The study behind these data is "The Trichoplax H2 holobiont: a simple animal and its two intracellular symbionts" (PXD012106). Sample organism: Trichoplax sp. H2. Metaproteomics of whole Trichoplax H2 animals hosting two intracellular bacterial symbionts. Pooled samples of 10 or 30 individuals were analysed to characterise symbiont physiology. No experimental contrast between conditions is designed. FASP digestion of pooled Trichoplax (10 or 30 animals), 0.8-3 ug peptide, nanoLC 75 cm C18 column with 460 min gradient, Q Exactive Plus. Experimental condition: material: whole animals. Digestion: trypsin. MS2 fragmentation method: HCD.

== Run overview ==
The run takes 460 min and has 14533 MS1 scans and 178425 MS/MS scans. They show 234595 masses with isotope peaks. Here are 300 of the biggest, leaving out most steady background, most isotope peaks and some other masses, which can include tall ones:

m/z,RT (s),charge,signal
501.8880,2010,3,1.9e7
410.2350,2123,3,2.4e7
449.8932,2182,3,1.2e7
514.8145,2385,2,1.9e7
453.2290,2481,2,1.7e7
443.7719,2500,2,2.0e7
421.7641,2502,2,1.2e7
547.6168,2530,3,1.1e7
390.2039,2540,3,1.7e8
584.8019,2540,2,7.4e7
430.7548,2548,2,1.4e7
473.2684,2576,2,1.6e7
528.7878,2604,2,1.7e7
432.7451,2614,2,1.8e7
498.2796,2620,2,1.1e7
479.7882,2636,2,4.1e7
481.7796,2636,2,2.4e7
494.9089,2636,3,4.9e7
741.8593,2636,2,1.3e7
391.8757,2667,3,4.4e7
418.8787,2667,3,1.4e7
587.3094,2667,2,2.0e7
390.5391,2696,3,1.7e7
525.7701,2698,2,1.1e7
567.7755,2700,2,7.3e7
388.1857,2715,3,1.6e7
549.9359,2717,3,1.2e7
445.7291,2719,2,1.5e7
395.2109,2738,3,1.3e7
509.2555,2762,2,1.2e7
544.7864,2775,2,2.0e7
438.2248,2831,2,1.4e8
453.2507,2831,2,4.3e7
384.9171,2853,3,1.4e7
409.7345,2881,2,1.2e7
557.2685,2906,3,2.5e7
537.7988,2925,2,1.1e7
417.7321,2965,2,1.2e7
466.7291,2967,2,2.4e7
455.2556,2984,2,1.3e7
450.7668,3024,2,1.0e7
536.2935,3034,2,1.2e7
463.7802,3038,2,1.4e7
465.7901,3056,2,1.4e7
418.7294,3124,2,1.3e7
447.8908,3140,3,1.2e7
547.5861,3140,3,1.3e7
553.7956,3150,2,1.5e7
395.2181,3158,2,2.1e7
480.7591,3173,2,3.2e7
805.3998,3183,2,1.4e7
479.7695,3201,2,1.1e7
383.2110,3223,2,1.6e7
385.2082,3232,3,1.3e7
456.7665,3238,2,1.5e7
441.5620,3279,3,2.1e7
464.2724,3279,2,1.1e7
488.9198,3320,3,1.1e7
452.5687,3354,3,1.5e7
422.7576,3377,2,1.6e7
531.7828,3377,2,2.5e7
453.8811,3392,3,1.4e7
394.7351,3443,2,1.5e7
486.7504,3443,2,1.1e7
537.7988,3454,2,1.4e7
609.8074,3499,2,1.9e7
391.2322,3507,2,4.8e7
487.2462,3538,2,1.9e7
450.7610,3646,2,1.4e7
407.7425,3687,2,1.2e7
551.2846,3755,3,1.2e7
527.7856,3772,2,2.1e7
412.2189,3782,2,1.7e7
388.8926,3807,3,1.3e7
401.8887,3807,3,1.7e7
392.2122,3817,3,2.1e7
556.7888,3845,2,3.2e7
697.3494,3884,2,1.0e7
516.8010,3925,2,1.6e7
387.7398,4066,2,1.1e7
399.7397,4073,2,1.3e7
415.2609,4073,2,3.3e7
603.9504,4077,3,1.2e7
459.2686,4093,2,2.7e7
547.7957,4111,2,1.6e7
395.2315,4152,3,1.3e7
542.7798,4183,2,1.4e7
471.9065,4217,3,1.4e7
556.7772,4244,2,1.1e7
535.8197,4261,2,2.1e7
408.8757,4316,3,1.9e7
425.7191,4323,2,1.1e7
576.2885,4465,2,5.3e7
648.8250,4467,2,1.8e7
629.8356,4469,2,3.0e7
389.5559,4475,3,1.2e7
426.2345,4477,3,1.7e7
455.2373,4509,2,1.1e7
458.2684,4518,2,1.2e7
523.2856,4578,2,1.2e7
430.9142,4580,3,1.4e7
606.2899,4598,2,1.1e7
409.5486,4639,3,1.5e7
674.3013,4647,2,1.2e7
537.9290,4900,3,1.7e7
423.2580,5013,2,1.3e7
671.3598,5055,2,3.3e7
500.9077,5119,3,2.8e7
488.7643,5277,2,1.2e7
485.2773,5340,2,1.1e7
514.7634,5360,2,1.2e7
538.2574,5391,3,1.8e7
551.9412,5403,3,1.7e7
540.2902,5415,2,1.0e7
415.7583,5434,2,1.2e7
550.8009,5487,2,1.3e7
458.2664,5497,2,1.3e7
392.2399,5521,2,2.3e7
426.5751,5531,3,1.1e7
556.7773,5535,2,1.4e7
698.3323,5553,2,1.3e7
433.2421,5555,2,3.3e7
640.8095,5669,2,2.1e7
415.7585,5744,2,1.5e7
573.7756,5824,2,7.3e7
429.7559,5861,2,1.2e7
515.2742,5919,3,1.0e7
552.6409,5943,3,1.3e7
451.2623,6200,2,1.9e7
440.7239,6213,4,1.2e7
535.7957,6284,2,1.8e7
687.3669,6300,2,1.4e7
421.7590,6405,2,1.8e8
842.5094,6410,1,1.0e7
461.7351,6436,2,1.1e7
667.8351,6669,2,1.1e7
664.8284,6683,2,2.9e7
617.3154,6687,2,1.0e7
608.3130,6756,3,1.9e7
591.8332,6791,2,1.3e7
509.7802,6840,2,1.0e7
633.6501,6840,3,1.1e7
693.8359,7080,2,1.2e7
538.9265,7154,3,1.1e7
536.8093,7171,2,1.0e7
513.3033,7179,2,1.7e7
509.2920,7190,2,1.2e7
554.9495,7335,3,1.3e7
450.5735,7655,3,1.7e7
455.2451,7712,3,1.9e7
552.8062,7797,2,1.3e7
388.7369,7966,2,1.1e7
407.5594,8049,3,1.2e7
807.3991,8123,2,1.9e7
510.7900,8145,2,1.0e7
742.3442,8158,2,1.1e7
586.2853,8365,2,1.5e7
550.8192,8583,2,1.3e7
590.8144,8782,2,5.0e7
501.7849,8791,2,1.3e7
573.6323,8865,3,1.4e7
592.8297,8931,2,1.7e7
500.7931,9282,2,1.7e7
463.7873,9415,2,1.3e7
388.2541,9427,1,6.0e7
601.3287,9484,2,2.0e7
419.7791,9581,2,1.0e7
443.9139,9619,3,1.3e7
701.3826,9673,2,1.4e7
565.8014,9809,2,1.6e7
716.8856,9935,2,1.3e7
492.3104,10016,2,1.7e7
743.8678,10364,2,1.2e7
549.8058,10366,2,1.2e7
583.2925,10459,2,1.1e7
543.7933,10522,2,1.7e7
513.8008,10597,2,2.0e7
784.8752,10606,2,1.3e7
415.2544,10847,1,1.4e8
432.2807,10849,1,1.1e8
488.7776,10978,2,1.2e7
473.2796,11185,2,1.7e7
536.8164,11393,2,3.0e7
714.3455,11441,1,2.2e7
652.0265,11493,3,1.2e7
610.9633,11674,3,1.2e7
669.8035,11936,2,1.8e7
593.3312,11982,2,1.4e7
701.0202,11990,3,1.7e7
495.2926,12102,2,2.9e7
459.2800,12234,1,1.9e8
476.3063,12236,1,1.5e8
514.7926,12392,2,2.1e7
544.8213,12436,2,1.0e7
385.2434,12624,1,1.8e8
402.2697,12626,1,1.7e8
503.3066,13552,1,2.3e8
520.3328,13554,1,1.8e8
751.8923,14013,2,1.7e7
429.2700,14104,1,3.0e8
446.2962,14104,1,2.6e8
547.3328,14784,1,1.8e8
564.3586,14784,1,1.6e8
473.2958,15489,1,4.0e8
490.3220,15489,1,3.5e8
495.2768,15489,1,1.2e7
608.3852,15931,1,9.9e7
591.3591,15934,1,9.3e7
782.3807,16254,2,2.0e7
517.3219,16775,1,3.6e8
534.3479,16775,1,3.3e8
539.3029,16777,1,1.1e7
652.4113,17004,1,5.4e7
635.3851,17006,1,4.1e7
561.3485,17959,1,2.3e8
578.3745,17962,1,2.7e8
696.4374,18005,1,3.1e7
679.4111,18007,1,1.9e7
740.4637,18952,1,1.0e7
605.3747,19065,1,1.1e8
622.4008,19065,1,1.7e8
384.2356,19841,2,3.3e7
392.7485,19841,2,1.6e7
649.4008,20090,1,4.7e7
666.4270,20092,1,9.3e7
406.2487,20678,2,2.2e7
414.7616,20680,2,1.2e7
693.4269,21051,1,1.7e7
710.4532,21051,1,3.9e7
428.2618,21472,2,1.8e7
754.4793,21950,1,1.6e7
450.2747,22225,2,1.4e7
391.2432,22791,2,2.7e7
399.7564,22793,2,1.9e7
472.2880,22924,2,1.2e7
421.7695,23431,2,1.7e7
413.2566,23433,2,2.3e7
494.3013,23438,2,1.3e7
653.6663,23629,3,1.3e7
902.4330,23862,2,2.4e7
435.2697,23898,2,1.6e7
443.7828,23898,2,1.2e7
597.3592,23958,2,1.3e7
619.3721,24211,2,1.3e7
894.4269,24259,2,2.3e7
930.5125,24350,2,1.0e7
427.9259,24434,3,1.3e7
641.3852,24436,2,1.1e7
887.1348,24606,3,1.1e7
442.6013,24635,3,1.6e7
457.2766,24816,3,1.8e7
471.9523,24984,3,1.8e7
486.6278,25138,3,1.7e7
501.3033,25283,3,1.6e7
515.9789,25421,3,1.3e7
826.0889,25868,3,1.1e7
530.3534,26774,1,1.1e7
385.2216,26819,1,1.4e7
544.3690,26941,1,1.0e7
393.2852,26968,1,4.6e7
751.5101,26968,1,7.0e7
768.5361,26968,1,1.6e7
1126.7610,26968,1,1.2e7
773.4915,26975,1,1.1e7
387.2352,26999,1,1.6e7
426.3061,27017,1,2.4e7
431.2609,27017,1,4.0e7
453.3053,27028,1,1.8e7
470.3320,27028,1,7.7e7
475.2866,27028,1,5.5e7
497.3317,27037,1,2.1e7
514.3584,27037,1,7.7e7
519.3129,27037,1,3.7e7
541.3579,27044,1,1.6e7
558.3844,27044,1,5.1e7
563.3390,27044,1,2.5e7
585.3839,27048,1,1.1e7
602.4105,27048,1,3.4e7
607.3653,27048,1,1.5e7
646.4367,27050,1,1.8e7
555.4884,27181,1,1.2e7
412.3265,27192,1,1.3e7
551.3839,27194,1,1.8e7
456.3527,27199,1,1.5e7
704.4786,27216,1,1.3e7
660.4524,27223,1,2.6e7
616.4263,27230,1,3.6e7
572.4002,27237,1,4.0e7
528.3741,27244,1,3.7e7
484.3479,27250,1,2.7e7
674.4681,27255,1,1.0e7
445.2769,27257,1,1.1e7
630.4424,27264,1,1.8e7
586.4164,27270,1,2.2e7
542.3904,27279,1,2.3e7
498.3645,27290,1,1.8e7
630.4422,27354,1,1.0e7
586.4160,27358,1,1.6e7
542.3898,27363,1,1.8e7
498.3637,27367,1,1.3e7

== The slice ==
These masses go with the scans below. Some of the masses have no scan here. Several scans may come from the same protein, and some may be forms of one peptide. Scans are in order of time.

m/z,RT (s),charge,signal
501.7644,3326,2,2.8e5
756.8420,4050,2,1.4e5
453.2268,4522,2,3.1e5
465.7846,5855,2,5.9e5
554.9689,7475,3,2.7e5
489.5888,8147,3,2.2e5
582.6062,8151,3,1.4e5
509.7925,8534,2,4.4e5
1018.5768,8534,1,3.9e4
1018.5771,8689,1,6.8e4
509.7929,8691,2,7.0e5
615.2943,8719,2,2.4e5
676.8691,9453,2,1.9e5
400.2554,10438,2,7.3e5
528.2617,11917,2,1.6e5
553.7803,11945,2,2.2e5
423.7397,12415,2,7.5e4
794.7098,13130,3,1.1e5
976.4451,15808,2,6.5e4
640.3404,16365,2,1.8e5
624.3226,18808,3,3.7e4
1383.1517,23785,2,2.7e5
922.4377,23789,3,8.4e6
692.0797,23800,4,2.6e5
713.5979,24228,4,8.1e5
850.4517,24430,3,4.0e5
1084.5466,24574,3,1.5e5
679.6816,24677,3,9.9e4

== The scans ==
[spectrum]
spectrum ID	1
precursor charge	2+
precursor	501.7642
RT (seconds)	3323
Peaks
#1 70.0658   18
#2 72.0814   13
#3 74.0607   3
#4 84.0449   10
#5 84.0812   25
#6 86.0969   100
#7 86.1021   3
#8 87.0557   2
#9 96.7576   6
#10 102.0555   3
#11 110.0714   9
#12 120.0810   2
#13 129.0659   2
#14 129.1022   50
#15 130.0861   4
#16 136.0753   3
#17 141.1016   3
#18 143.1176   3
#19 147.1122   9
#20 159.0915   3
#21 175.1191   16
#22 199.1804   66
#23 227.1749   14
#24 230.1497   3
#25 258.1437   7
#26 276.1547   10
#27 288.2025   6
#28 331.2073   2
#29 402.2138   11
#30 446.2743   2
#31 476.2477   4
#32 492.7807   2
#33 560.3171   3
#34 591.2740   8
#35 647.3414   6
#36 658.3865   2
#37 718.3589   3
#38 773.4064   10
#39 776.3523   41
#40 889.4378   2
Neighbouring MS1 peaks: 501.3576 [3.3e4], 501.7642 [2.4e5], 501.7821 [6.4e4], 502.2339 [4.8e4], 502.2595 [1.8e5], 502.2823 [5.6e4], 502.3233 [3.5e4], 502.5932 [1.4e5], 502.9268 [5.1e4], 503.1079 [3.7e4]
ID: IIGQDETAR 0.80
Marked peaks: 175.1191: y1+ | 476.2477: y4+ | 591.2740: y5+ | 776.3523: y7+ | 889.4378: y8+ | 227.1749: b2+ | 199.1804: a2+ | 74.0607: imm(T) | 84.0449: imm(E-H2O) | 86.0969: imm(L/I) | 102.0555: imm(E)

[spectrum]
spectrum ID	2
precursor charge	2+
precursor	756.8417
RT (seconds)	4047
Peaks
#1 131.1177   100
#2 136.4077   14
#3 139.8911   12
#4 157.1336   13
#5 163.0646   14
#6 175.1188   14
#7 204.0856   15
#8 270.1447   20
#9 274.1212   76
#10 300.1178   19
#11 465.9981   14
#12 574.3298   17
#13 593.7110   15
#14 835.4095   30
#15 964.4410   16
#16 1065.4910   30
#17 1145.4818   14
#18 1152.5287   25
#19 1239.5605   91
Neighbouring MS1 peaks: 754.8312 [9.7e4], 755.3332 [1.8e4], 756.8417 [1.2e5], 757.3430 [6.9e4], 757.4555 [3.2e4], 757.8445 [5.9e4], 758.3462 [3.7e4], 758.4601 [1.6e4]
ID: LC(cam)SSTETC(cam)NATIR 0.99
Marked peaks: 175.1188: y1+ | 574.3298: y5+ | 835.4095: y7+ | 964.4410: y8+ | 1065.4910: y9+ | 1152.5287: y10+ | 1239.5605: y11+ | 274.1212: b2+

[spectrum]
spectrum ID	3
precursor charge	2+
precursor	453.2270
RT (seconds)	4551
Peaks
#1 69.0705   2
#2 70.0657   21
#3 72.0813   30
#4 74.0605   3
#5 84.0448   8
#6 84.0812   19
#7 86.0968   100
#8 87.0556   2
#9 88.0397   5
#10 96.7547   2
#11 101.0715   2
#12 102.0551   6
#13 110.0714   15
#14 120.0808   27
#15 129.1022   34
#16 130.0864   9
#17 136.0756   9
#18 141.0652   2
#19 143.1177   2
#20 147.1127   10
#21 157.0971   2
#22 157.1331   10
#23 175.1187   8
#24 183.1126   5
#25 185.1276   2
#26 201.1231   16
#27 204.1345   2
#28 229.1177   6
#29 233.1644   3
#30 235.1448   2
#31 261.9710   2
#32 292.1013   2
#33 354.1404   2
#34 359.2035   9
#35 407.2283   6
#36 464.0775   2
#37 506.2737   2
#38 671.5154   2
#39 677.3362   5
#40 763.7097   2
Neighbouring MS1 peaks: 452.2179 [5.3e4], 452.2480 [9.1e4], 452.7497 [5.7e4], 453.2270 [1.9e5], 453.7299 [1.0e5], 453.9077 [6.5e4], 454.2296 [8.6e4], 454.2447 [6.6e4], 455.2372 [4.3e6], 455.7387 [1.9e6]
ID: IDGNFPSR 0.90
Marked peaks: 175.1187: y1+ | 359.2035: y3+ | 506.2737: y4+ | 677.3362: y6+ | 229.1177: b2+ | 201.1231: a2+ | 70.0657: imm(P) | 86.0968: imm(L/I) | 87.0556: imm(N) | 88.0397: imm(D) | 120.0808: imm(F)

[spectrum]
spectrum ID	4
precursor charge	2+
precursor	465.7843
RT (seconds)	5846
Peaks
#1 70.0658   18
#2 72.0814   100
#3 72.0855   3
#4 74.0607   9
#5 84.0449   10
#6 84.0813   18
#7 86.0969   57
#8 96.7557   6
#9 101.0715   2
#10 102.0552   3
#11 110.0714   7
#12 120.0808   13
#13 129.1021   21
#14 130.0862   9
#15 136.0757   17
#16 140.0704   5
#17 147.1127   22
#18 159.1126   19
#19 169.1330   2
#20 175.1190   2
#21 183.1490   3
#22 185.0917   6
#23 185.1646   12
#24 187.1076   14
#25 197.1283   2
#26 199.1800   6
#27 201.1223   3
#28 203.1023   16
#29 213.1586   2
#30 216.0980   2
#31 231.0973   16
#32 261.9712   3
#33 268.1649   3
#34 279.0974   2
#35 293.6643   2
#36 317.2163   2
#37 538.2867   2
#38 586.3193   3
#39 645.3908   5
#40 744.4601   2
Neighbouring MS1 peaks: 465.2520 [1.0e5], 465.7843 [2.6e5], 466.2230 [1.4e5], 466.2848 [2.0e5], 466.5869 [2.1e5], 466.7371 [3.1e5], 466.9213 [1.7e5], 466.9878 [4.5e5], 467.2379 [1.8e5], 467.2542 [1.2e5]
ID: VSVINTAVK 0.95
Marked peaks: 147.1127: y1+ | 317.2163: y3+ | 645.3908: y6+ | 744.4601: y7+ | 187.1076: b2+ | 129.1021: y1-H2O+ | 130.0862: y1-NH3+ | 201.1223: y4-NH3++ | 268.1649: b3-H2O+ | 159.1126: a2+ | 185.1646: int. VI-CO | 213.1586: int. VI | 216.0980: int. NT | 72.0814: imm(V) | 74.0607: imm(T) | 84.0813: imm(K-NH3) | 86.0969: imm(L/I)

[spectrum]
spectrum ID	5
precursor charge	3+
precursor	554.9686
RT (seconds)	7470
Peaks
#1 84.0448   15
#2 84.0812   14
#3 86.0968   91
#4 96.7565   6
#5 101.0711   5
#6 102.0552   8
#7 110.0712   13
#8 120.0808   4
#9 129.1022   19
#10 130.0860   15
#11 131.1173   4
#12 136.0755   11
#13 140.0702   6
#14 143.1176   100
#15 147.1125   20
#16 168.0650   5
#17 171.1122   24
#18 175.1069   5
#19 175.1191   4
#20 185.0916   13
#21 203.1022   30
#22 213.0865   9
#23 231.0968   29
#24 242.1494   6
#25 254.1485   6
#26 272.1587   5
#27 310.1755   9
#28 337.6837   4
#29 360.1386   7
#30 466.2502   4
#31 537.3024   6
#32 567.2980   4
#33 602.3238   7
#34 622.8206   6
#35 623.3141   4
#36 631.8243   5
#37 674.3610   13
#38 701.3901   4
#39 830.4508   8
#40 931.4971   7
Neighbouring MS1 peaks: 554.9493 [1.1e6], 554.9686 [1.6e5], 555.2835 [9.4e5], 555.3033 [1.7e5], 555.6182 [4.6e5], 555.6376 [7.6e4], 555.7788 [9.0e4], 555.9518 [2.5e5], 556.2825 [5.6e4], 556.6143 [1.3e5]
ID: IQVQHDQLVEQVAR 0.65
Marked peaks: 175.1191: y1+ | 602.3238: y5+ | 701.3901: y6+ | 242.1494: b2+ | 84.0448: imm(E-H2O) | 86.0968: imm(L/I) | 101.0711: imm(Q) | 102.0552: imm(E) | 110.0712: imm(H)
Likely also present: GLTEETTTGVHNLYK/3 at m/z 554.95, with 147.1125: y1+ | 171.1122: b2+ | 272.1587: b3+ | 310.1755: y2+ | 537.3024: y4+ | 674.3610: y5+ | 830.4508: y7+ | 931.4971: y8+

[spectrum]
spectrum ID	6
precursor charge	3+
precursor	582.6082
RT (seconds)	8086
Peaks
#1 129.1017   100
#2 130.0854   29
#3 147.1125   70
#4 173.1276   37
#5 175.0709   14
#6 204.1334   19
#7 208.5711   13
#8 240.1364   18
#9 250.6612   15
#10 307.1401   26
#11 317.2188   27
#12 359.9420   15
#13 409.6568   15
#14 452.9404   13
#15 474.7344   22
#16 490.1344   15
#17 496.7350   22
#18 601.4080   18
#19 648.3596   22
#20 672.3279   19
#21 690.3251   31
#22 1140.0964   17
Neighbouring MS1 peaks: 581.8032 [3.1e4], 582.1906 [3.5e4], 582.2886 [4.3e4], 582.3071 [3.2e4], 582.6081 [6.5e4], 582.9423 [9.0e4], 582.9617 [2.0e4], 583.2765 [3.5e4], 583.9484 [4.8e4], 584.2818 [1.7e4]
ID: unknown

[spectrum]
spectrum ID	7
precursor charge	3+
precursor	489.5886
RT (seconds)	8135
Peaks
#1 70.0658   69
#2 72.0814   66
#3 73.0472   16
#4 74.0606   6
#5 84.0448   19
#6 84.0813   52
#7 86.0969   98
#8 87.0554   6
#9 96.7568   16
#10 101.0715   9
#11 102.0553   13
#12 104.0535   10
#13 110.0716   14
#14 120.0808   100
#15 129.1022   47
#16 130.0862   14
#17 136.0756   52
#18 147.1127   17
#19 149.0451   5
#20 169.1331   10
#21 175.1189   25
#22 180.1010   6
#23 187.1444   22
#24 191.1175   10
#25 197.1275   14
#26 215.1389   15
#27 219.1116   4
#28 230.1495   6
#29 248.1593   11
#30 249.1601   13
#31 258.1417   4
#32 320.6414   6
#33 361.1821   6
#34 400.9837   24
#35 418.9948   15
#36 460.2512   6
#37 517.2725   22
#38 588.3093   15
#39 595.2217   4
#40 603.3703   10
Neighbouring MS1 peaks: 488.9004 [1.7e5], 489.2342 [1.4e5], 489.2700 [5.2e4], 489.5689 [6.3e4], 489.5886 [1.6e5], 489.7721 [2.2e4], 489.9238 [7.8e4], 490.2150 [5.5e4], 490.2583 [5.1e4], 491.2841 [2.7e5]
ID: TKC(cam)DYPVEIITK 0.90
Marked peaks: 147.1127: y1+ | 74.0606: y1++ | 248.1593: y2+ | 603.3703: y5+ | 230.1495: b2+ | 129.1022: y1-H2O+ | 130.0862: y1-NH3+ | 70.0658: imm(P) | 72.0814: imm(V) | 84.0448: imm(E-H2O) | 84.0813: imm(K-NH3) | 86.0969: imm(L/I) | 102.0553: imm(E) | 136.0756: imm(Y)

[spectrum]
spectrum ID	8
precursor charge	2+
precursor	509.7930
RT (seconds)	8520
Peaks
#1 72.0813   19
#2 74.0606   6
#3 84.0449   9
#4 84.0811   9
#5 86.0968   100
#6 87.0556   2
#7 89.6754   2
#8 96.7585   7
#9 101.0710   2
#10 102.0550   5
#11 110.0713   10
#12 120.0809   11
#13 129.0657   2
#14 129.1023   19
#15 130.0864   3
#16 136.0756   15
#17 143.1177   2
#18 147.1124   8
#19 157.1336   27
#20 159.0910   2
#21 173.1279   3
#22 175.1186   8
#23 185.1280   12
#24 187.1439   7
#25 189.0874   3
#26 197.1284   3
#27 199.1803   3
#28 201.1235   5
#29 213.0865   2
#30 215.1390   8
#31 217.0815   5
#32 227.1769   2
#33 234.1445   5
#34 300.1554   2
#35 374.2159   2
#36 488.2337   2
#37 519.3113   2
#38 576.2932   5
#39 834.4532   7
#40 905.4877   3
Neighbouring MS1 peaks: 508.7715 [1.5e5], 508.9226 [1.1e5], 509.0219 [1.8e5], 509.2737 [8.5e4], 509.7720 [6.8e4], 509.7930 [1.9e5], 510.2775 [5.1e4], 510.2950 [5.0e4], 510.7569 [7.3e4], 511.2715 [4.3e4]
ID: LADSLTALSK 0.99
Marked peaks: 147.1124: y1+ | 234.1445: y2+ | 519.3113: y5+ | 834.4532: y8+ | 905.4877: y9+ | 185.1280: b2+ | 300.1554: b3+ | 129.1023: y1-H2O+ | 130.0864: y1-NH3+ | 157.1336: a2+ | 173.1279: int. SL-CO | 187.1439: int. LT-CO | 197.1284: int. LT-H2O | 201.1235: int. SL | 215.1390: int. LT | 74.0606: imm(T) | 84.0811: imm(K-NH3) | 86.0968: imm(L/I)

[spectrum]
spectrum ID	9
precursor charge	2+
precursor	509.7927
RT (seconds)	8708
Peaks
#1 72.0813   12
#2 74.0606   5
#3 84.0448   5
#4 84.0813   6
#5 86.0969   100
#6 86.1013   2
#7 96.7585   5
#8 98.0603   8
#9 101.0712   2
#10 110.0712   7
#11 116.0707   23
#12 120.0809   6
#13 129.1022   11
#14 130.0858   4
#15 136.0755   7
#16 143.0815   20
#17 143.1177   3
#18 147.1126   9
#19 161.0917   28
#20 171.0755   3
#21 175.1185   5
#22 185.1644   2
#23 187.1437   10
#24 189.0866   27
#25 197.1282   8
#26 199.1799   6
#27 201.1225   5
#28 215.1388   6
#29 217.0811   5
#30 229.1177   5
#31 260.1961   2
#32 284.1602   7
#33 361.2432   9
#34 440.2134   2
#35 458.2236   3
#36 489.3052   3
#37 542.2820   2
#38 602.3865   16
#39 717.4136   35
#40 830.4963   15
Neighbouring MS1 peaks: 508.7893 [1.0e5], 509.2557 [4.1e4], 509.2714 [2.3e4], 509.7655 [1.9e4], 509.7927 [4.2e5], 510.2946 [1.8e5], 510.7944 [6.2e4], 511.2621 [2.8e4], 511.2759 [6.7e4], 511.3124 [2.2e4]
ID: STIDLQTLK 0.99
Marked peaks: 147.1126: y1+ | 260.1961: y2+ | 361.2432: y3+ | 489.3052: y4+ | 602.3865: y5+ | 717.4136: y6+ | 830.4963: y7+ | 189.0866: b2+ | 129.1022: y1-H2O+ | 130.0858: y1-NH3+ | 171.0755: b2-H2O+ | 284.1602: b3-H2O+ | 161.0917: a2+ | 187.1437: int. TI-CO | 197.1282: int. TI-H2O | 201.1225: int. ID-CO | 215.1388: int. TI | 229.1177: int. ID | 458.2236: int. DLQT | 74.0606: imm(T) | 84.0448: imm(Q-NH3) | 84.0813: imm(K-NH3) | 86.0969: imm(L/I) | 101.0712: imm(Q)

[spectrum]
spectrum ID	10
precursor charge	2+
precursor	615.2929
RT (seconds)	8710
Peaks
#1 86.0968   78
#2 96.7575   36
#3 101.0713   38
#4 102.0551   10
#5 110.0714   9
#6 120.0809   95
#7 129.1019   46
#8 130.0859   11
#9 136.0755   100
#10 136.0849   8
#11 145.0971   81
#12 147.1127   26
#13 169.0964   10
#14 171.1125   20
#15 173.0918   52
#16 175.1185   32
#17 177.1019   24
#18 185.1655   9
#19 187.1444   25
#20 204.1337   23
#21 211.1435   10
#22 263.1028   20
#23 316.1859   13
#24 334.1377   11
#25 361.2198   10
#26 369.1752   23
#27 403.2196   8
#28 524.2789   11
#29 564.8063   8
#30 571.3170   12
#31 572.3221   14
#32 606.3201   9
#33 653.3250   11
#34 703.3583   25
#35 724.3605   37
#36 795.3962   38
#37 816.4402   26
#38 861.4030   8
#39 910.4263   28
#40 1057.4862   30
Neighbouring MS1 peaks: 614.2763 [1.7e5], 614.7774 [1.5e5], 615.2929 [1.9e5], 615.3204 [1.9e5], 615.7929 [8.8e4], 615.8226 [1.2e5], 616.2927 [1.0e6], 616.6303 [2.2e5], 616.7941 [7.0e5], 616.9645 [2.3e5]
ID: TAFDAAEYSVR 0.99
Marked peaks: 175.1185: y1+ | 361.2198: y3+ | 524.2789: y4+ | 653.3250: y5+ | 724.3605: y6+ | 795.3962: y7+ | 910.4263: y8+ | 1057.4862: y9+ | 173.0918: b2+ | 145.0971: a2+ | 263.1028: int. FD | 334.1377: int. AFD | 102.0551: imm(E) | 120.0809: imm(F) | 136.0755: imm(Y)

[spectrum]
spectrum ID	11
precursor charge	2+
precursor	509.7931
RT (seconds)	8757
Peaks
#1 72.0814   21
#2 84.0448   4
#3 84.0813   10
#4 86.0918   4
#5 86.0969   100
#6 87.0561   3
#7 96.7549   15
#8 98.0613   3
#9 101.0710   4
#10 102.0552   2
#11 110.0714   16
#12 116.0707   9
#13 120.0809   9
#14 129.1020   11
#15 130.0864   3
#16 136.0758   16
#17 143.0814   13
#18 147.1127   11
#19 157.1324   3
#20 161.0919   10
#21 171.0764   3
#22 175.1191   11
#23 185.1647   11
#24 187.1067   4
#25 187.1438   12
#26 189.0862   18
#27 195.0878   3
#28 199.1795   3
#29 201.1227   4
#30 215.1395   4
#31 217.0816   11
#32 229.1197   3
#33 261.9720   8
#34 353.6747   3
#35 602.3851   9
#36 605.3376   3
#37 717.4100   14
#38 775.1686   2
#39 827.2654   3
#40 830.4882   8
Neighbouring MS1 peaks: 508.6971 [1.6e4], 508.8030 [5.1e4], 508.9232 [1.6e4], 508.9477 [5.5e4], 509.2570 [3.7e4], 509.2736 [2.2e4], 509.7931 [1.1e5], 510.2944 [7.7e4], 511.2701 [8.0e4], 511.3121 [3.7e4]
The same precursor as scan 9. Shared peaks include that scan's b2+, y1+, y5+, y6+ and y7+.
ID: STIDLQTLK 0.99
Marked peaks: 147.1127: y1+ | 602.3851: y5+ | 717.4100: y6+ | 830.4882: y7+ | 189.0862: b2+ | 129.1020: y1-H2O+ | 130.0864: y1-NH3+ | 171.0764: b2-H2O+ | 161.0919: a2+ | 187.1438: int. TI-CO | 201.1227: int. ID-CO | 215.1395: int. TI | 229.1197: int. ID | 84.0448: imm(Q-NH3) | 84.0813: imm(K-NH3) | 86.0969: imm(L/I) | 101.0710: imm(Q)

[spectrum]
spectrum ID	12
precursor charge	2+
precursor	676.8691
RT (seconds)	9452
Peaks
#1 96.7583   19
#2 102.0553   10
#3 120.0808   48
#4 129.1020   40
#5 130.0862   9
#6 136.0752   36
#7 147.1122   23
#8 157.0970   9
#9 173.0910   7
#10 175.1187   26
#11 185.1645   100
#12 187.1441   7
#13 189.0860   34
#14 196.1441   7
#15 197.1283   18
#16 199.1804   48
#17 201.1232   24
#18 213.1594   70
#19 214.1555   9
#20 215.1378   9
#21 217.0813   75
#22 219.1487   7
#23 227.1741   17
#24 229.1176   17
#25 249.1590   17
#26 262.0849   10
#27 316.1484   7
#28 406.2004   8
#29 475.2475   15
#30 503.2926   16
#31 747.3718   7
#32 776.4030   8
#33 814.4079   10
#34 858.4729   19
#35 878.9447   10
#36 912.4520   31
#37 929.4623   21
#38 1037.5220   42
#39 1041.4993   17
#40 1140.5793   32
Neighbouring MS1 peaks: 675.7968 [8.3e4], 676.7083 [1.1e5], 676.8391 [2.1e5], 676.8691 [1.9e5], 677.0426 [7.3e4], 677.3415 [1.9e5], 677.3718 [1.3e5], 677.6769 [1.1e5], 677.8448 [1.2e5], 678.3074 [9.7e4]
ID: VIVESTYSEVVK 0.90
Marked peaks: 147.1122: y1+ | 912.4520: y8+ | 1041.4993: y9+ | 1140.5793: y10+ | 213.1594: b2+ | 129.1020: y1-H2O+ | 130.0862: y1-NH3+ | 185.1645: a2+ | 316.1484: int. VES | 102.0553: imm(E) | 136.0752: imm(Y)

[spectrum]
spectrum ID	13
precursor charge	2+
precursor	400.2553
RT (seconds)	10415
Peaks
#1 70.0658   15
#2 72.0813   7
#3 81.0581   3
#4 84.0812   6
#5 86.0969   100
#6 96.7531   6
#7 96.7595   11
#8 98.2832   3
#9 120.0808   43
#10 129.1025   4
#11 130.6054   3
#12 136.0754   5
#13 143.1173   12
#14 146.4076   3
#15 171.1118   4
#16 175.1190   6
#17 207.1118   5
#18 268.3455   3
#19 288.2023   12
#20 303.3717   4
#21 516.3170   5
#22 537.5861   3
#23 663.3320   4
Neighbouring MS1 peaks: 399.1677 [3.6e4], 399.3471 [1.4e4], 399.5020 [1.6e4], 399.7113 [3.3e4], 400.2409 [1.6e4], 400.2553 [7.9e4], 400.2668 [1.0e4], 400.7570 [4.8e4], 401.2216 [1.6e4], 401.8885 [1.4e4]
ID: not identified

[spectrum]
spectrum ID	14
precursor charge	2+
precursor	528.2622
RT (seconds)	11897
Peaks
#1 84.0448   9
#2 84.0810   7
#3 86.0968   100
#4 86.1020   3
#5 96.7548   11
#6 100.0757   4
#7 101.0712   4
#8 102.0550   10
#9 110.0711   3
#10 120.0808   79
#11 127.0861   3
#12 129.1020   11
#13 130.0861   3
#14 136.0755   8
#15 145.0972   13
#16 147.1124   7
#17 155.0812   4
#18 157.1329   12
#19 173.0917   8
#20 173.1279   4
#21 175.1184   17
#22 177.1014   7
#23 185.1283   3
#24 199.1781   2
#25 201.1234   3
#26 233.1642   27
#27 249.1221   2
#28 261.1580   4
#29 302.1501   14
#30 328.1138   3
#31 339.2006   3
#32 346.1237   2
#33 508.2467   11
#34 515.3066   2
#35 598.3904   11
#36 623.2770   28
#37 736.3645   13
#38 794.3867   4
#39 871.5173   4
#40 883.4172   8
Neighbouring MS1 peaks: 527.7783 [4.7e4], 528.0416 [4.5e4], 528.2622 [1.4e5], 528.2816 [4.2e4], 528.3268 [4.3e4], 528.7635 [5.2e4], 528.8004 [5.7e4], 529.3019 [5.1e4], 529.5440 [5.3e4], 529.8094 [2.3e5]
ID: ATFIDFADR 0.99
Marked peaks: 175.1184: y1+ | 508.2467: y4+ | 623.2770: y5+ | 736.3645: y6+ | 883.4172: y7+ | 173.0917: b2+ | 155.0812: b2-H2O+ | 302.1501: b3-H2O+ | 145.0972: a2+ | 233.1642: int. FI-CO | 249.1221: int. TF | 261.1580: int. FI | 86.0968: imm(L/I) | 120.0808: imm(F)

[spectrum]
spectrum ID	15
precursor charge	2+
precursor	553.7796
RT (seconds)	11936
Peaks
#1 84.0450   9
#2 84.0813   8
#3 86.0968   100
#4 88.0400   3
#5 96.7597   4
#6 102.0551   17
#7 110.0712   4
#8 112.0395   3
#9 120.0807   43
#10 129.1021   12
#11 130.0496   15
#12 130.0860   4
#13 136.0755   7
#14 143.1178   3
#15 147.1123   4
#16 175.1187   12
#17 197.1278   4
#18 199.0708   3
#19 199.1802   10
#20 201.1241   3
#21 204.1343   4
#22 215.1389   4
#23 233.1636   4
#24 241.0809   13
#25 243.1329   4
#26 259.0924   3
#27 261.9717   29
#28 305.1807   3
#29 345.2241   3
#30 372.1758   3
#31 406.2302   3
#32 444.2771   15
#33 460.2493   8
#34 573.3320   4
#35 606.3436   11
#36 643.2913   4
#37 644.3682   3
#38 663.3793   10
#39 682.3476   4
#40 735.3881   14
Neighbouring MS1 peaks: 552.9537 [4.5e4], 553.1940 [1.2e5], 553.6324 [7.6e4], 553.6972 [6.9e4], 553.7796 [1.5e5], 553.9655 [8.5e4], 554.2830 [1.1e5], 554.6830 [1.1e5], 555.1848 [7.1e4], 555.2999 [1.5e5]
ID: (ac)-SEIESLTTGK 0.90
Marked peaks: 147.1123: y1+ | 204.1343: y2+ | 305.1807: y3+ | 406.2302: y4+ | 606.3436: y6+ | 735.3881: y7+ | 130.0496: b1+ | 259.0924: b2+ | 372.1758: b3+ | 129.1021: y1-H2O+ | 130.0860: y1-NH3+ | 241.0809: b2-H2O+ | 102.0551: a1+ | 197.1278: int. LT-H2O | 201.1241: int. SL | 215.1389: int. LT | 243.1329: int. EI | 84.0450: imm(E-H2O) | 84.0813: imm(K-NH3) | 86.0968: imm(L/I)

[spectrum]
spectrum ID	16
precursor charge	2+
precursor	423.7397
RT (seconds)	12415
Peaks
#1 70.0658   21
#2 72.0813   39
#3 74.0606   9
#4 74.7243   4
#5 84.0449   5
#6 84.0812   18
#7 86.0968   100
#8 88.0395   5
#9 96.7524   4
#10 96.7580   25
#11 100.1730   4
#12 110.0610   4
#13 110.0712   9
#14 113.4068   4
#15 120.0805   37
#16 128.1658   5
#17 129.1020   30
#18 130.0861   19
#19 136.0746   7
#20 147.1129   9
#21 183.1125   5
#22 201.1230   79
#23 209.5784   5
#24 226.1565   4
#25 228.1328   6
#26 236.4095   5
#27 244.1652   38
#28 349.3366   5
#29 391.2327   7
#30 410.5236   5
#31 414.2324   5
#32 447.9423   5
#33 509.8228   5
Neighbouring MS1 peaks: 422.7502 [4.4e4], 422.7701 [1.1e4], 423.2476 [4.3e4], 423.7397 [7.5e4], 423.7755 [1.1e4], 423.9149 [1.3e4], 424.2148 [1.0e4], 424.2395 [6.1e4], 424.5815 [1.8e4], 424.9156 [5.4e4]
ID: none found

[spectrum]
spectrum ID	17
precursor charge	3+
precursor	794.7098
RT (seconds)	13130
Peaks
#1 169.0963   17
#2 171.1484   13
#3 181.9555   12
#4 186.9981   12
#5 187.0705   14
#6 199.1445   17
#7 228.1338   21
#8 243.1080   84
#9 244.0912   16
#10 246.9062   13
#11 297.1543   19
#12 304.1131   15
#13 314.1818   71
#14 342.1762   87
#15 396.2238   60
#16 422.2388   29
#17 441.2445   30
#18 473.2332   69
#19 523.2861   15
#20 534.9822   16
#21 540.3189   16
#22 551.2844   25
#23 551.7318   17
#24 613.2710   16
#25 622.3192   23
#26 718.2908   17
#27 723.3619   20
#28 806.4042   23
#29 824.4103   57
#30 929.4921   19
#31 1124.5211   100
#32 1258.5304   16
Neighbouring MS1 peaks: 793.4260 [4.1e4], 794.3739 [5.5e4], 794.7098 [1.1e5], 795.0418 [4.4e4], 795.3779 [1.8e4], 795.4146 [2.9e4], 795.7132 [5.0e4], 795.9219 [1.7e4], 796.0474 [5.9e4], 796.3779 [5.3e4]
ID: unassigned

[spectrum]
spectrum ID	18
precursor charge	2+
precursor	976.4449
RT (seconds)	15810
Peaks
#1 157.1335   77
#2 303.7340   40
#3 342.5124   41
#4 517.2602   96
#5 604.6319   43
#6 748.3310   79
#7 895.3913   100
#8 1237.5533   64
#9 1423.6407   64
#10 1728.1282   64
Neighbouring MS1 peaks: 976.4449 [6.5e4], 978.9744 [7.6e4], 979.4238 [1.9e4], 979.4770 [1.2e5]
ID: AIGEGTWNEVFC(cam)APDSAK 0.90
Marked peaks: 517.2602: y5+ | 748.3310: y7+ | 895.3913: y8+ | 1237.5533: y11+ | 1423.6407: y12+ | 157.1335: a2+

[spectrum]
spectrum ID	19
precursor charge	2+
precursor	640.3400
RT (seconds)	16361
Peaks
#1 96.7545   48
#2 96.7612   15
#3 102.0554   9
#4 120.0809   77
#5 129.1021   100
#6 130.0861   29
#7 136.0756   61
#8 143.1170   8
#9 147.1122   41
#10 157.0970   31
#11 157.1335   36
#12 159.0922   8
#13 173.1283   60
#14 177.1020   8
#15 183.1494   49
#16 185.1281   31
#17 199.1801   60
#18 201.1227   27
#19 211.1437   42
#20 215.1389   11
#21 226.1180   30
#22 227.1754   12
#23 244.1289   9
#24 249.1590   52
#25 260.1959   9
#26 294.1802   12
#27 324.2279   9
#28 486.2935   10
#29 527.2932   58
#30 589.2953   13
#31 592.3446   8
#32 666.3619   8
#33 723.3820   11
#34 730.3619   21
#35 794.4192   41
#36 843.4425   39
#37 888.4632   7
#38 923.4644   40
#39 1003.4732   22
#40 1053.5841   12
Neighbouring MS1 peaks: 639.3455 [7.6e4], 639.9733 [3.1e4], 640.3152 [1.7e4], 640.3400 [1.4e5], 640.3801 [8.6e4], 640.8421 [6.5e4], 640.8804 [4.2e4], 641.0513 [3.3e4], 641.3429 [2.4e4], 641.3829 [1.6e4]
ID: GVSLEAMGQLFK 0.99
Marked peaks: 147.1122: y1+ | 294.1802: y2+ | 592.3446: y5+ | 723.3820: y6+ | 794.4192: y7+ | 923.4644: y8+ | 157.0970: b2+ | 244.1289: b3+ | 130.0861: y1-NH3+ | 226.1180: b3-H2O+ | 129.1021: a2+ | 102.0554: imm(E) | 120.0809: imm(F)
Likely also present: IIPLLDEPELK/2 at m/z 640.38, with 227.1754: b2+ | 260.1959: y2+ | 324.2279: b3+ | 486.2935: y4+ | 730.3619: y6+ | 843.4425: y7+ | 1053.5841: y9+

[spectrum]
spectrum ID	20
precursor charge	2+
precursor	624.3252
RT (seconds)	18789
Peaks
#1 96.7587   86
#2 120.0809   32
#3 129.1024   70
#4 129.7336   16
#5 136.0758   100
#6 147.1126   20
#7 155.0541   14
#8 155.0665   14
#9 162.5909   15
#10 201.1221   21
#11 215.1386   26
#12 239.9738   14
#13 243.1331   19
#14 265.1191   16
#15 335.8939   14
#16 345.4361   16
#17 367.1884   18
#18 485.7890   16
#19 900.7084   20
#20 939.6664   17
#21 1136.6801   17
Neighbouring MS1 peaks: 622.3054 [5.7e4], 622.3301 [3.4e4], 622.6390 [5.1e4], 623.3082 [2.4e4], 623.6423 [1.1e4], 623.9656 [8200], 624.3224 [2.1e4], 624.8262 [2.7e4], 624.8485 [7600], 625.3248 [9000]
ID: none found

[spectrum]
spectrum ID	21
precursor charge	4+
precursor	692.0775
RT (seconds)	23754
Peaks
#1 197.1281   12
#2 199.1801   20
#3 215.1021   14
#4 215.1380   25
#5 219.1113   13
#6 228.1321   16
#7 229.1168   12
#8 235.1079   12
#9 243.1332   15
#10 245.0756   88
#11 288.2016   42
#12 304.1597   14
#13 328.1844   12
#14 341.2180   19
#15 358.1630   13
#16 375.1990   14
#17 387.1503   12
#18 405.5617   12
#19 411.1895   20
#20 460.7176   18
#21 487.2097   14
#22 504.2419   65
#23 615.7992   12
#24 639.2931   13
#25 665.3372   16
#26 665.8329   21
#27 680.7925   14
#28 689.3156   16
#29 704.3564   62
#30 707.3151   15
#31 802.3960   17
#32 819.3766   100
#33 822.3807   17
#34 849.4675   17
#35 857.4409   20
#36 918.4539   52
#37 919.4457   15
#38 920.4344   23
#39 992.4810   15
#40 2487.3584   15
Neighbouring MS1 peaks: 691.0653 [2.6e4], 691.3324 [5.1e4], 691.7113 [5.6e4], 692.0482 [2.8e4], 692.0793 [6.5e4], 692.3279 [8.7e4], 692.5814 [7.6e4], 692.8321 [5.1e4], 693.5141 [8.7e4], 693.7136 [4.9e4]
ID: AGAHGQNANVAQEELDEIVDSIEAER 0.90
Marked peaks: 304.1597: y2+ | 375.1990: y3+ | 504.2419: y4+ | 704.3564: y6+ | 819.3766: y7+ | 918.4539: y8+ | 707.3151: b8+ | 411.1895: b9++ | 920.4344: b10+ | 460.7176: b10++ | 689.3156: b14++ | 487.2097: y4-NH3+ | 680.7925: b14-NH3++ | 215.1021: int. VD | 215.1380: int. EL-CO | 229.1168: int. LD | 243.1332: int. EL | 245.0756: int. DE | 328.1844: int. IVD | 358.1630: int. ELD | 387.1503: int. QEE

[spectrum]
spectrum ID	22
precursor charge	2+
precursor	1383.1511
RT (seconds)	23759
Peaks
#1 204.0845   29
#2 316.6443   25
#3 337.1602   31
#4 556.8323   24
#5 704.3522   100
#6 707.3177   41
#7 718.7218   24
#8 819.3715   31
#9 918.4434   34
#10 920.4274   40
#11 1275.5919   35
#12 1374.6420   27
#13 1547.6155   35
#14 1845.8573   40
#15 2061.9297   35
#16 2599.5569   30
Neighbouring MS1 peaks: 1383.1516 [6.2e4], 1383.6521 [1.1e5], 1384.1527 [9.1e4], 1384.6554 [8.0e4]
Same neutral mass as scan 21, in a different charge state and at about the same time. Recurring here: scan 21's b8+, b10+, y6+, y7+ and y8+.
ID: AGAHGQNANVAQEELDEIVDSIEAER 0.90
Marked peaks: 704.3522: y6+ | 819.3715: y7+ | 918.4434: y8+ | 1275.5919: y11+ | 1845.8573: y16+ | 337.1602: b4+ | 707.3177: b8+ | 920.4274: b10+ | 2061.9297: b20+ | 1374.6420: precursor-NH3++

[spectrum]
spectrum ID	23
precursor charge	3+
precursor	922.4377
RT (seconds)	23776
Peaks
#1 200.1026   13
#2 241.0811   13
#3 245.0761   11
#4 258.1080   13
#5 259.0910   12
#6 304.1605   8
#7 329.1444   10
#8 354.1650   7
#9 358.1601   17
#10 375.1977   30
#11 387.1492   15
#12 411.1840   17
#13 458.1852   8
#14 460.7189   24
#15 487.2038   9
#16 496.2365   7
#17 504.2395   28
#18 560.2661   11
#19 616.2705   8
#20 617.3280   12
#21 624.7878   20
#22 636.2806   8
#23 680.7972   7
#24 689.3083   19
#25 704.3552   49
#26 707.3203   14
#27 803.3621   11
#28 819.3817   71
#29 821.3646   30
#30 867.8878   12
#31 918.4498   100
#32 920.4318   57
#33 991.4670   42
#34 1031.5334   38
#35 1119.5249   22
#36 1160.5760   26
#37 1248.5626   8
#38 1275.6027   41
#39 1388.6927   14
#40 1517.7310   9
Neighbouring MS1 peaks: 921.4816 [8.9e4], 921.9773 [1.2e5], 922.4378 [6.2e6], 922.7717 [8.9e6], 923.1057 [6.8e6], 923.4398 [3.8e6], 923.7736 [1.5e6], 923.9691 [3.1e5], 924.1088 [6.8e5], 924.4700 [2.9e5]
Same neutral mass as scan 22, at another charge and at about the same time. Recurring here: that scan's b8+, b10+, y6+, y7+, y8+ and y11+.
ID: AGAHGQNANVAQEELDEIVDSIEAER 0.99
Marked peaks: 304.1605: y2+ | 375.1977: y3+ | 504.2395: y4+ | 617.3280: y5+ | 704.3552: y6+ | 819.3817: y7+ | 918.4498: y8+ | 1031.5334: y9+ | 1160.5760: y10+ | 1275.6027: y11+ | 1388.6927: y12+ | 1517.7310: y13+ | 200.1026: b3+ | 636.2806: b7+ | 707.3203: b8+ | 354.1650: b8++ | 821.3646: b9+ | 411.1840: b9++ | 920.4318: b10+ | 460.7189: b10++ | 991.4670: b11+ | 496.2365: b11++ | 1119.5249: b12+ | 560.2661: b12++ | 1248.5626: b13+ | 624.7878: b13++ | 689.3083: b14++ | 803.3621: b16++ | 867.8878: b17++ | 616.2705: b13-NH3++ | 680.7972: b14-NH3++ | 241.0811: int. EE-H2O | 245.0761: int. DE | 258.1080: int. QE | 259.0910: int. EE | 329.1444: int. AQE | 358.1601: int. ELD | 387.1492: int. QEE | 458.1852: int. AQEE | 487.2038: int. EELD

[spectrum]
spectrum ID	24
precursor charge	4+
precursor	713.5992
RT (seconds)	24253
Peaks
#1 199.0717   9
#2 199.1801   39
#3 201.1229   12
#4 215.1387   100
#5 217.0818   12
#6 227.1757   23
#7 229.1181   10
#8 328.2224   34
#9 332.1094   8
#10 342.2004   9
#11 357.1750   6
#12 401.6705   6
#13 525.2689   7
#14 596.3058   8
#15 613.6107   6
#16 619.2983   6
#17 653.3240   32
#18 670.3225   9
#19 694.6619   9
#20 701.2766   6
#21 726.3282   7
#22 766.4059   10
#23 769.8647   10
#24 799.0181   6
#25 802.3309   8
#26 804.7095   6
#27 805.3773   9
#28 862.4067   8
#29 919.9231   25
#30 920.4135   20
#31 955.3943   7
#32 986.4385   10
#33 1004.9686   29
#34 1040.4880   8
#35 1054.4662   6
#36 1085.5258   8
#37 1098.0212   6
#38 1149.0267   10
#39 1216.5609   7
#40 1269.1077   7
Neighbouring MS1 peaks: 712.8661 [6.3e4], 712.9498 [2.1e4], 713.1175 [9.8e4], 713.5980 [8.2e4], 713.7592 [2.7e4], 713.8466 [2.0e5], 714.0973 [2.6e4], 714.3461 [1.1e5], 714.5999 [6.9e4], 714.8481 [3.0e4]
ID: TLLLDTDAGIDDAHALMVALTHDNC(cam)R 0.90
Marked peaks: 701.2766: y5+ | 802.3309: y6+ | 401.6705: y6++ | 986.4385: y8+ | 1085.5258: y9+ | 1216.5609: y10+ | 862.4067: y15++ | 919.9231: y16++ | 613.6107: y16+++ | 1004.9686: y18++ | 670.3225: y18+++ | 1040.4880: y19++ | 1098.0212: y20++ | 215.1387: b2+ | 328.2224: b3+ | 199.0717: int. DT-H2O | 199.1801: int. LL-CO | 201.1229: int. LD-CO | 217.0818: int. DT | 227.1757: int. LL | 229.1181: int. LD | 332.1094: int. DTD | 357.1750: int. DAGI

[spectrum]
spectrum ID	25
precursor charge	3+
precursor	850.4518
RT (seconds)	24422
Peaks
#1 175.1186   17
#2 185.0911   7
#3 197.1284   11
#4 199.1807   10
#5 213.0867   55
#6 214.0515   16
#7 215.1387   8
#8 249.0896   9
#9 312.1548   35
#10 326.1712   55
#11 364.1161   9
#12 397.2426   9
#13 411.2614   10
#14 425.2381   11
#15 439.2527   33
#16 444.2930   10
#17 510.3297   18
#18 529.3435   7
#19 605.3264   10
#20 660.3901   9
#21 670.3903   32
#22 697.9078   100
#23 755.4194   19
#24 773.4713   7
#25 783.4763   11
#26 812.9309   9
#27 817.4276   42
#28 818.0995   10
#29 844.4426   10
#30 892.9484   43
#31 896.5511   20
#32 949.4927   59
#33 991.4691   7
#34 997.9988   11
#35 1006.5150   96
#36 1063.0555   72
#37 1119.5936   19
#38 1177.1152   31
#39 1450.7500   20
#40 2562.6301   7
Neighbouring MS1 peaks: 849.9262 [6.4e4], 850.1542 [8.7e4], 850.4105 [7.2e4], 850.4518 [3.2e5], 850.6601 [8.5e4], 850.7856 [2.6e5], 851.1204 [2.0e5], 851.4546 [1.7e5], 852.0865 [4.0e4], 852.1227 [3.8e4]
ID: none found

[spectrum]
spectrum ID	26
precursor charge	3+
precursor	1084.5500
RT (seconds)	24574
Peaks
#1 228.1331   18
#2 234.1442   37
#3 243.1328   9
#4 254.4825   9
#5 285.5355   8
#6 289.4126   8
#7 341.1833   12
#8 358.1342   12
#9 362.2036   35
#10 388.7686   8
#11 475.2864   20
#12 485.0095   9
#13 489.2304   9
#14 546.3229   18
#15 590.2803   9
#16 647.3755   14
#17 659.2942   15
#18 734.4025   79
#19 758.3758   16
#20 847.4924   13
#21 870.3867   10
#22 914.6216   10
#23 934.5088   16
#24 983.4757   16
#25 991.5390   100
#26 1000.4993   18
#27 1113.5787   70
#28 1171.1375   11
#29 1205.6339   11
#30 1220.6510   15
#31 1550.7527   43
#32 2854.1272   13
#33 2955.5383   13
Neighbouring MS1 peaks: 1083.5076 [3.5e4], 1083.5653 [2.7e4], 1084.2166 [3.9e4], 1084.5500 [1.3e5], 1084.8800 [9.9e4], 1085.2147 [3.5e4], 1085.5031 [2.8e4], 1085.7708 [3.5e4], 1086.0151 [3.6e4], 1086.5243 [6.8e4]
ID: SDTQNLVELLVSSSNITEDDVGSISTALQSK selected as M+1 0.90
Marked peaks: 234.1442: y2+ | 362.2036: y3+ | 475.2864: y4+ | 546.3229: y5+ | 647.3755: y6+ | 734.4025: y7+ | 847.4924: y8+ | 934.5088: y9+ | 991.5390: y10+ | 1205.6339: y12+ | 1550.7527: y15+ | 659.2942: b6+ | 758.3758: b7+ | 1000.4993: b9+ | 1113.5787: b10+ | 870.3867: b8-NH3+ | 983.4757: b9-NH3+ | 228.1331: int. NL | 243.1328: int. EL

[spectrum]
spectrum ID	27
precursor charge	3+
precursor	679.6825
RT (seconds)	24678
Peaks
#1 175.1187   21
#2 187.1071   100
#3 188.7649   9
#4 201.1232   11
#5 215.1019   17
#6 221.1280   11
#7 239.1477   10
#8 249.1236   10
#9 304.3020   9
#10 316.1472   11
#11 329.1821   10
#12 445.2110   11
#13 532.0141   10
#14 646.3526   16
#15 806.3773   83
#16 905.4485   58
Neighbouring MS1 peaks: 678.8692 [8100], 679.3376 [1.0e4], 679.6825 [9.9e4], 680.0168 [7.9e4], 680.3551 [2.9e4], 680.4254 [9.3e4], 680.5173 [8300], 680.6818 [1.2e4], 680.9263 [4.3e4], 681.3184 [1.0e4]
ID: DVTFLDLTNIVC(cam)ETIQR 0.90
Marked peaks: 175.1187: y1+ | 646.3526: y5+ | 806.3773: y6+ | 215.1019: b2+ | 316.1472: b3+ | 905.4485: b8+ | 445.2110: b4-H2O+ | 187.1071: a2+ | 201.1232: int. VT | 221.1280: int. TF-CO | 249.1236: int. TF | 329.1821: int. LTN

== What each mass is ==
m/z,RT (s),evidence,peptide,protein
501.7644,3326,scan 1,IIGQDETAR (uncertain),"Nuclear pore complex protein Nup205 (B3RT35), if the peptide is right"
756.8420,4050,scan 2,LC(cam)SSTETC(cam)NATIR,Nuclear pore complex protein Nup205 (B3RT35)
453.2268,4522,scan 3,IDGNFPSR,Inosine/uridine-preferring nucleoside hydrolase domain-containing protein (B3RPK7)
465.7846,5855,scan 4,VSVINTAVK,Serine/threonine protein phosphatase 2A regulatory subunit (B3RZ35)
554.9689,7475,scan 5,IQVQHDQLVEQVAR (uncertain),"PX domain-containing protein (B3S4Z3), if the peptide is right"
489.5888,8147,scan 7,TKC(cam)DYPVEIITK,Inosine/uridine-preferring nucleoside hydrolase domain-containing protein (B3RPK7)
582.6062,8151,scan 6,unknown,-
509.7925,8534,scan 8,LADSLTALSK,PX domain-containing protein (B3S4Z3)
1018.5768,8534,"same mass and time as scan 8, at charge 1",LADSLTALSK,PX domain-containing protein (B3S4Z3)
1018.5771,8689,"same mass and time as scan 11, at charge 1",STIDLQTLK,Serine/threonine protein phosphatase 2A regulatory subunit (B3RZ35)
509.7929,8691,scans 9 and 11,STIDLQTLK,Serine/threonine protein phosphatase 2A regulatory subunit (B3RZ35)
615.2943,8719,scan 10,TAFDAAEYSVR,PX domain-containing protein (B3S4Z3)
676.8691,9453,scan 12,VIVESTYSEVVK,Serine/threonine protein phosphatase 2A regulatory subunit (B3RZ35)
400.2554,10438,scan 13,unknown,-
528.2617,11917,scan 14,ATFIDFADR,PX domain-containing protein (B3S4Z3)
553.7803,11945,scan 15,(ac)-SEIESLTTGK,Inosine/uridine-preferring nucleoside hydrolase domain-containing protein (B3RPK7)
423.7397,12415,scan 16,unknown,-
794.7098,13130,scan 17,unknown,-
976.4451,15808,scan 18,AIGEGTWNEVFC(cam)APDSAK,Major facilitator superfamily (MFS) profile domain-containing protein (B3S799)
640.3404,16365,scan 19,GVSLEAMGQLFK,Major facilitator superfamily (MFS) profile domain-containing protein (B3S799)
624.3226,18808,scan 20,unknown,-
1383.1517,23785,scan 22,AGAHGQNANVAQEELDEIVDSIEAER,Major facilitator superfamily (MFS) profile domain-containing protein (B3S799)
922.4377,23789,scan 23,AGAHGQNANVAQEELDEIVDSIEAER,Major facilitator superfamily (MFS) profile domain-containing protein (B3S799)
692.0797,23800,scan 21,AGAHGQNANVAQEELDEIVDSIEAER,Major facilitator superfamily (MFS) profile domain-containing protein (B3S799)
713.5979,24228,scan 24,TLLLDTDAGIDDAHALMVALTHDNC(cam)R,Inosine/uridine-preferring nucleoside hydrolase domain-containing protein (B3RPK7)
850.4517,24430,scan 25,unknown,-
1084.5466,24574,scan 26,SDTQNLVELLVSSSNITEDDVGSISTALQSK selected as M+1,Nuclear pore complex protein Nup205 (B3RT35)
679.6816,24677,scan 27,DVTFLDLTNIVC(cam)ETIQR,Nucleoporin Nup188 N-terminal subdomain III domain-containing protein (B3RZT1)

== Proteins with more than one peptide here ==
- Scans 2 and 26: 2 peptides of Nuclear pore complex protein Nup205 (TRIADDRAFT_22433, B3RT35, Trichoplax adhaerens). These scans cover residues 1044-1056 and 1108-1138 of its 1593 residues. Scan 1 may belong here too.
- Scans 3, 7, 15 and 24: 4 peptides of Inosine/uridine-preferring nucleoside hydrolase domain-containing protein (TRIADDRAFT_53575, B3RPK7, Trichoplax adhaerens). These scans cover residues 2-37, 148-155 and 296-307 of its 330 residues.
- Scans 4, 9, 11 and 12: 3 peptides of Serine/threonine protein phosphatase 2A regulatory subunit (TRIADDRAFT_57312, B3RZ35, Trichoplax adhaerens). These scans cover residues 87-95, 107-115 and 172-183 of its 533 residues.
- Scans 8, 10 and 14: 3 peptides of PX domain-containing protein (TRIADDRAFT_29364, B3S4Z3, Trichoplax adhaerens). These scans cover residues 43-53, 221-230 and 330-338 of its 350 residues. Scan 5 may belong here too.
- Scans 18, 19, 21, 22 and 23: 3 peptides of Major facilitator superfamily (MFS) profile domain-containing protein (TRIADDRAFT_64243, B3S799, Trichoplax adhaerens). These scans cover residues 242-285 and 476-487 of its 499 residues.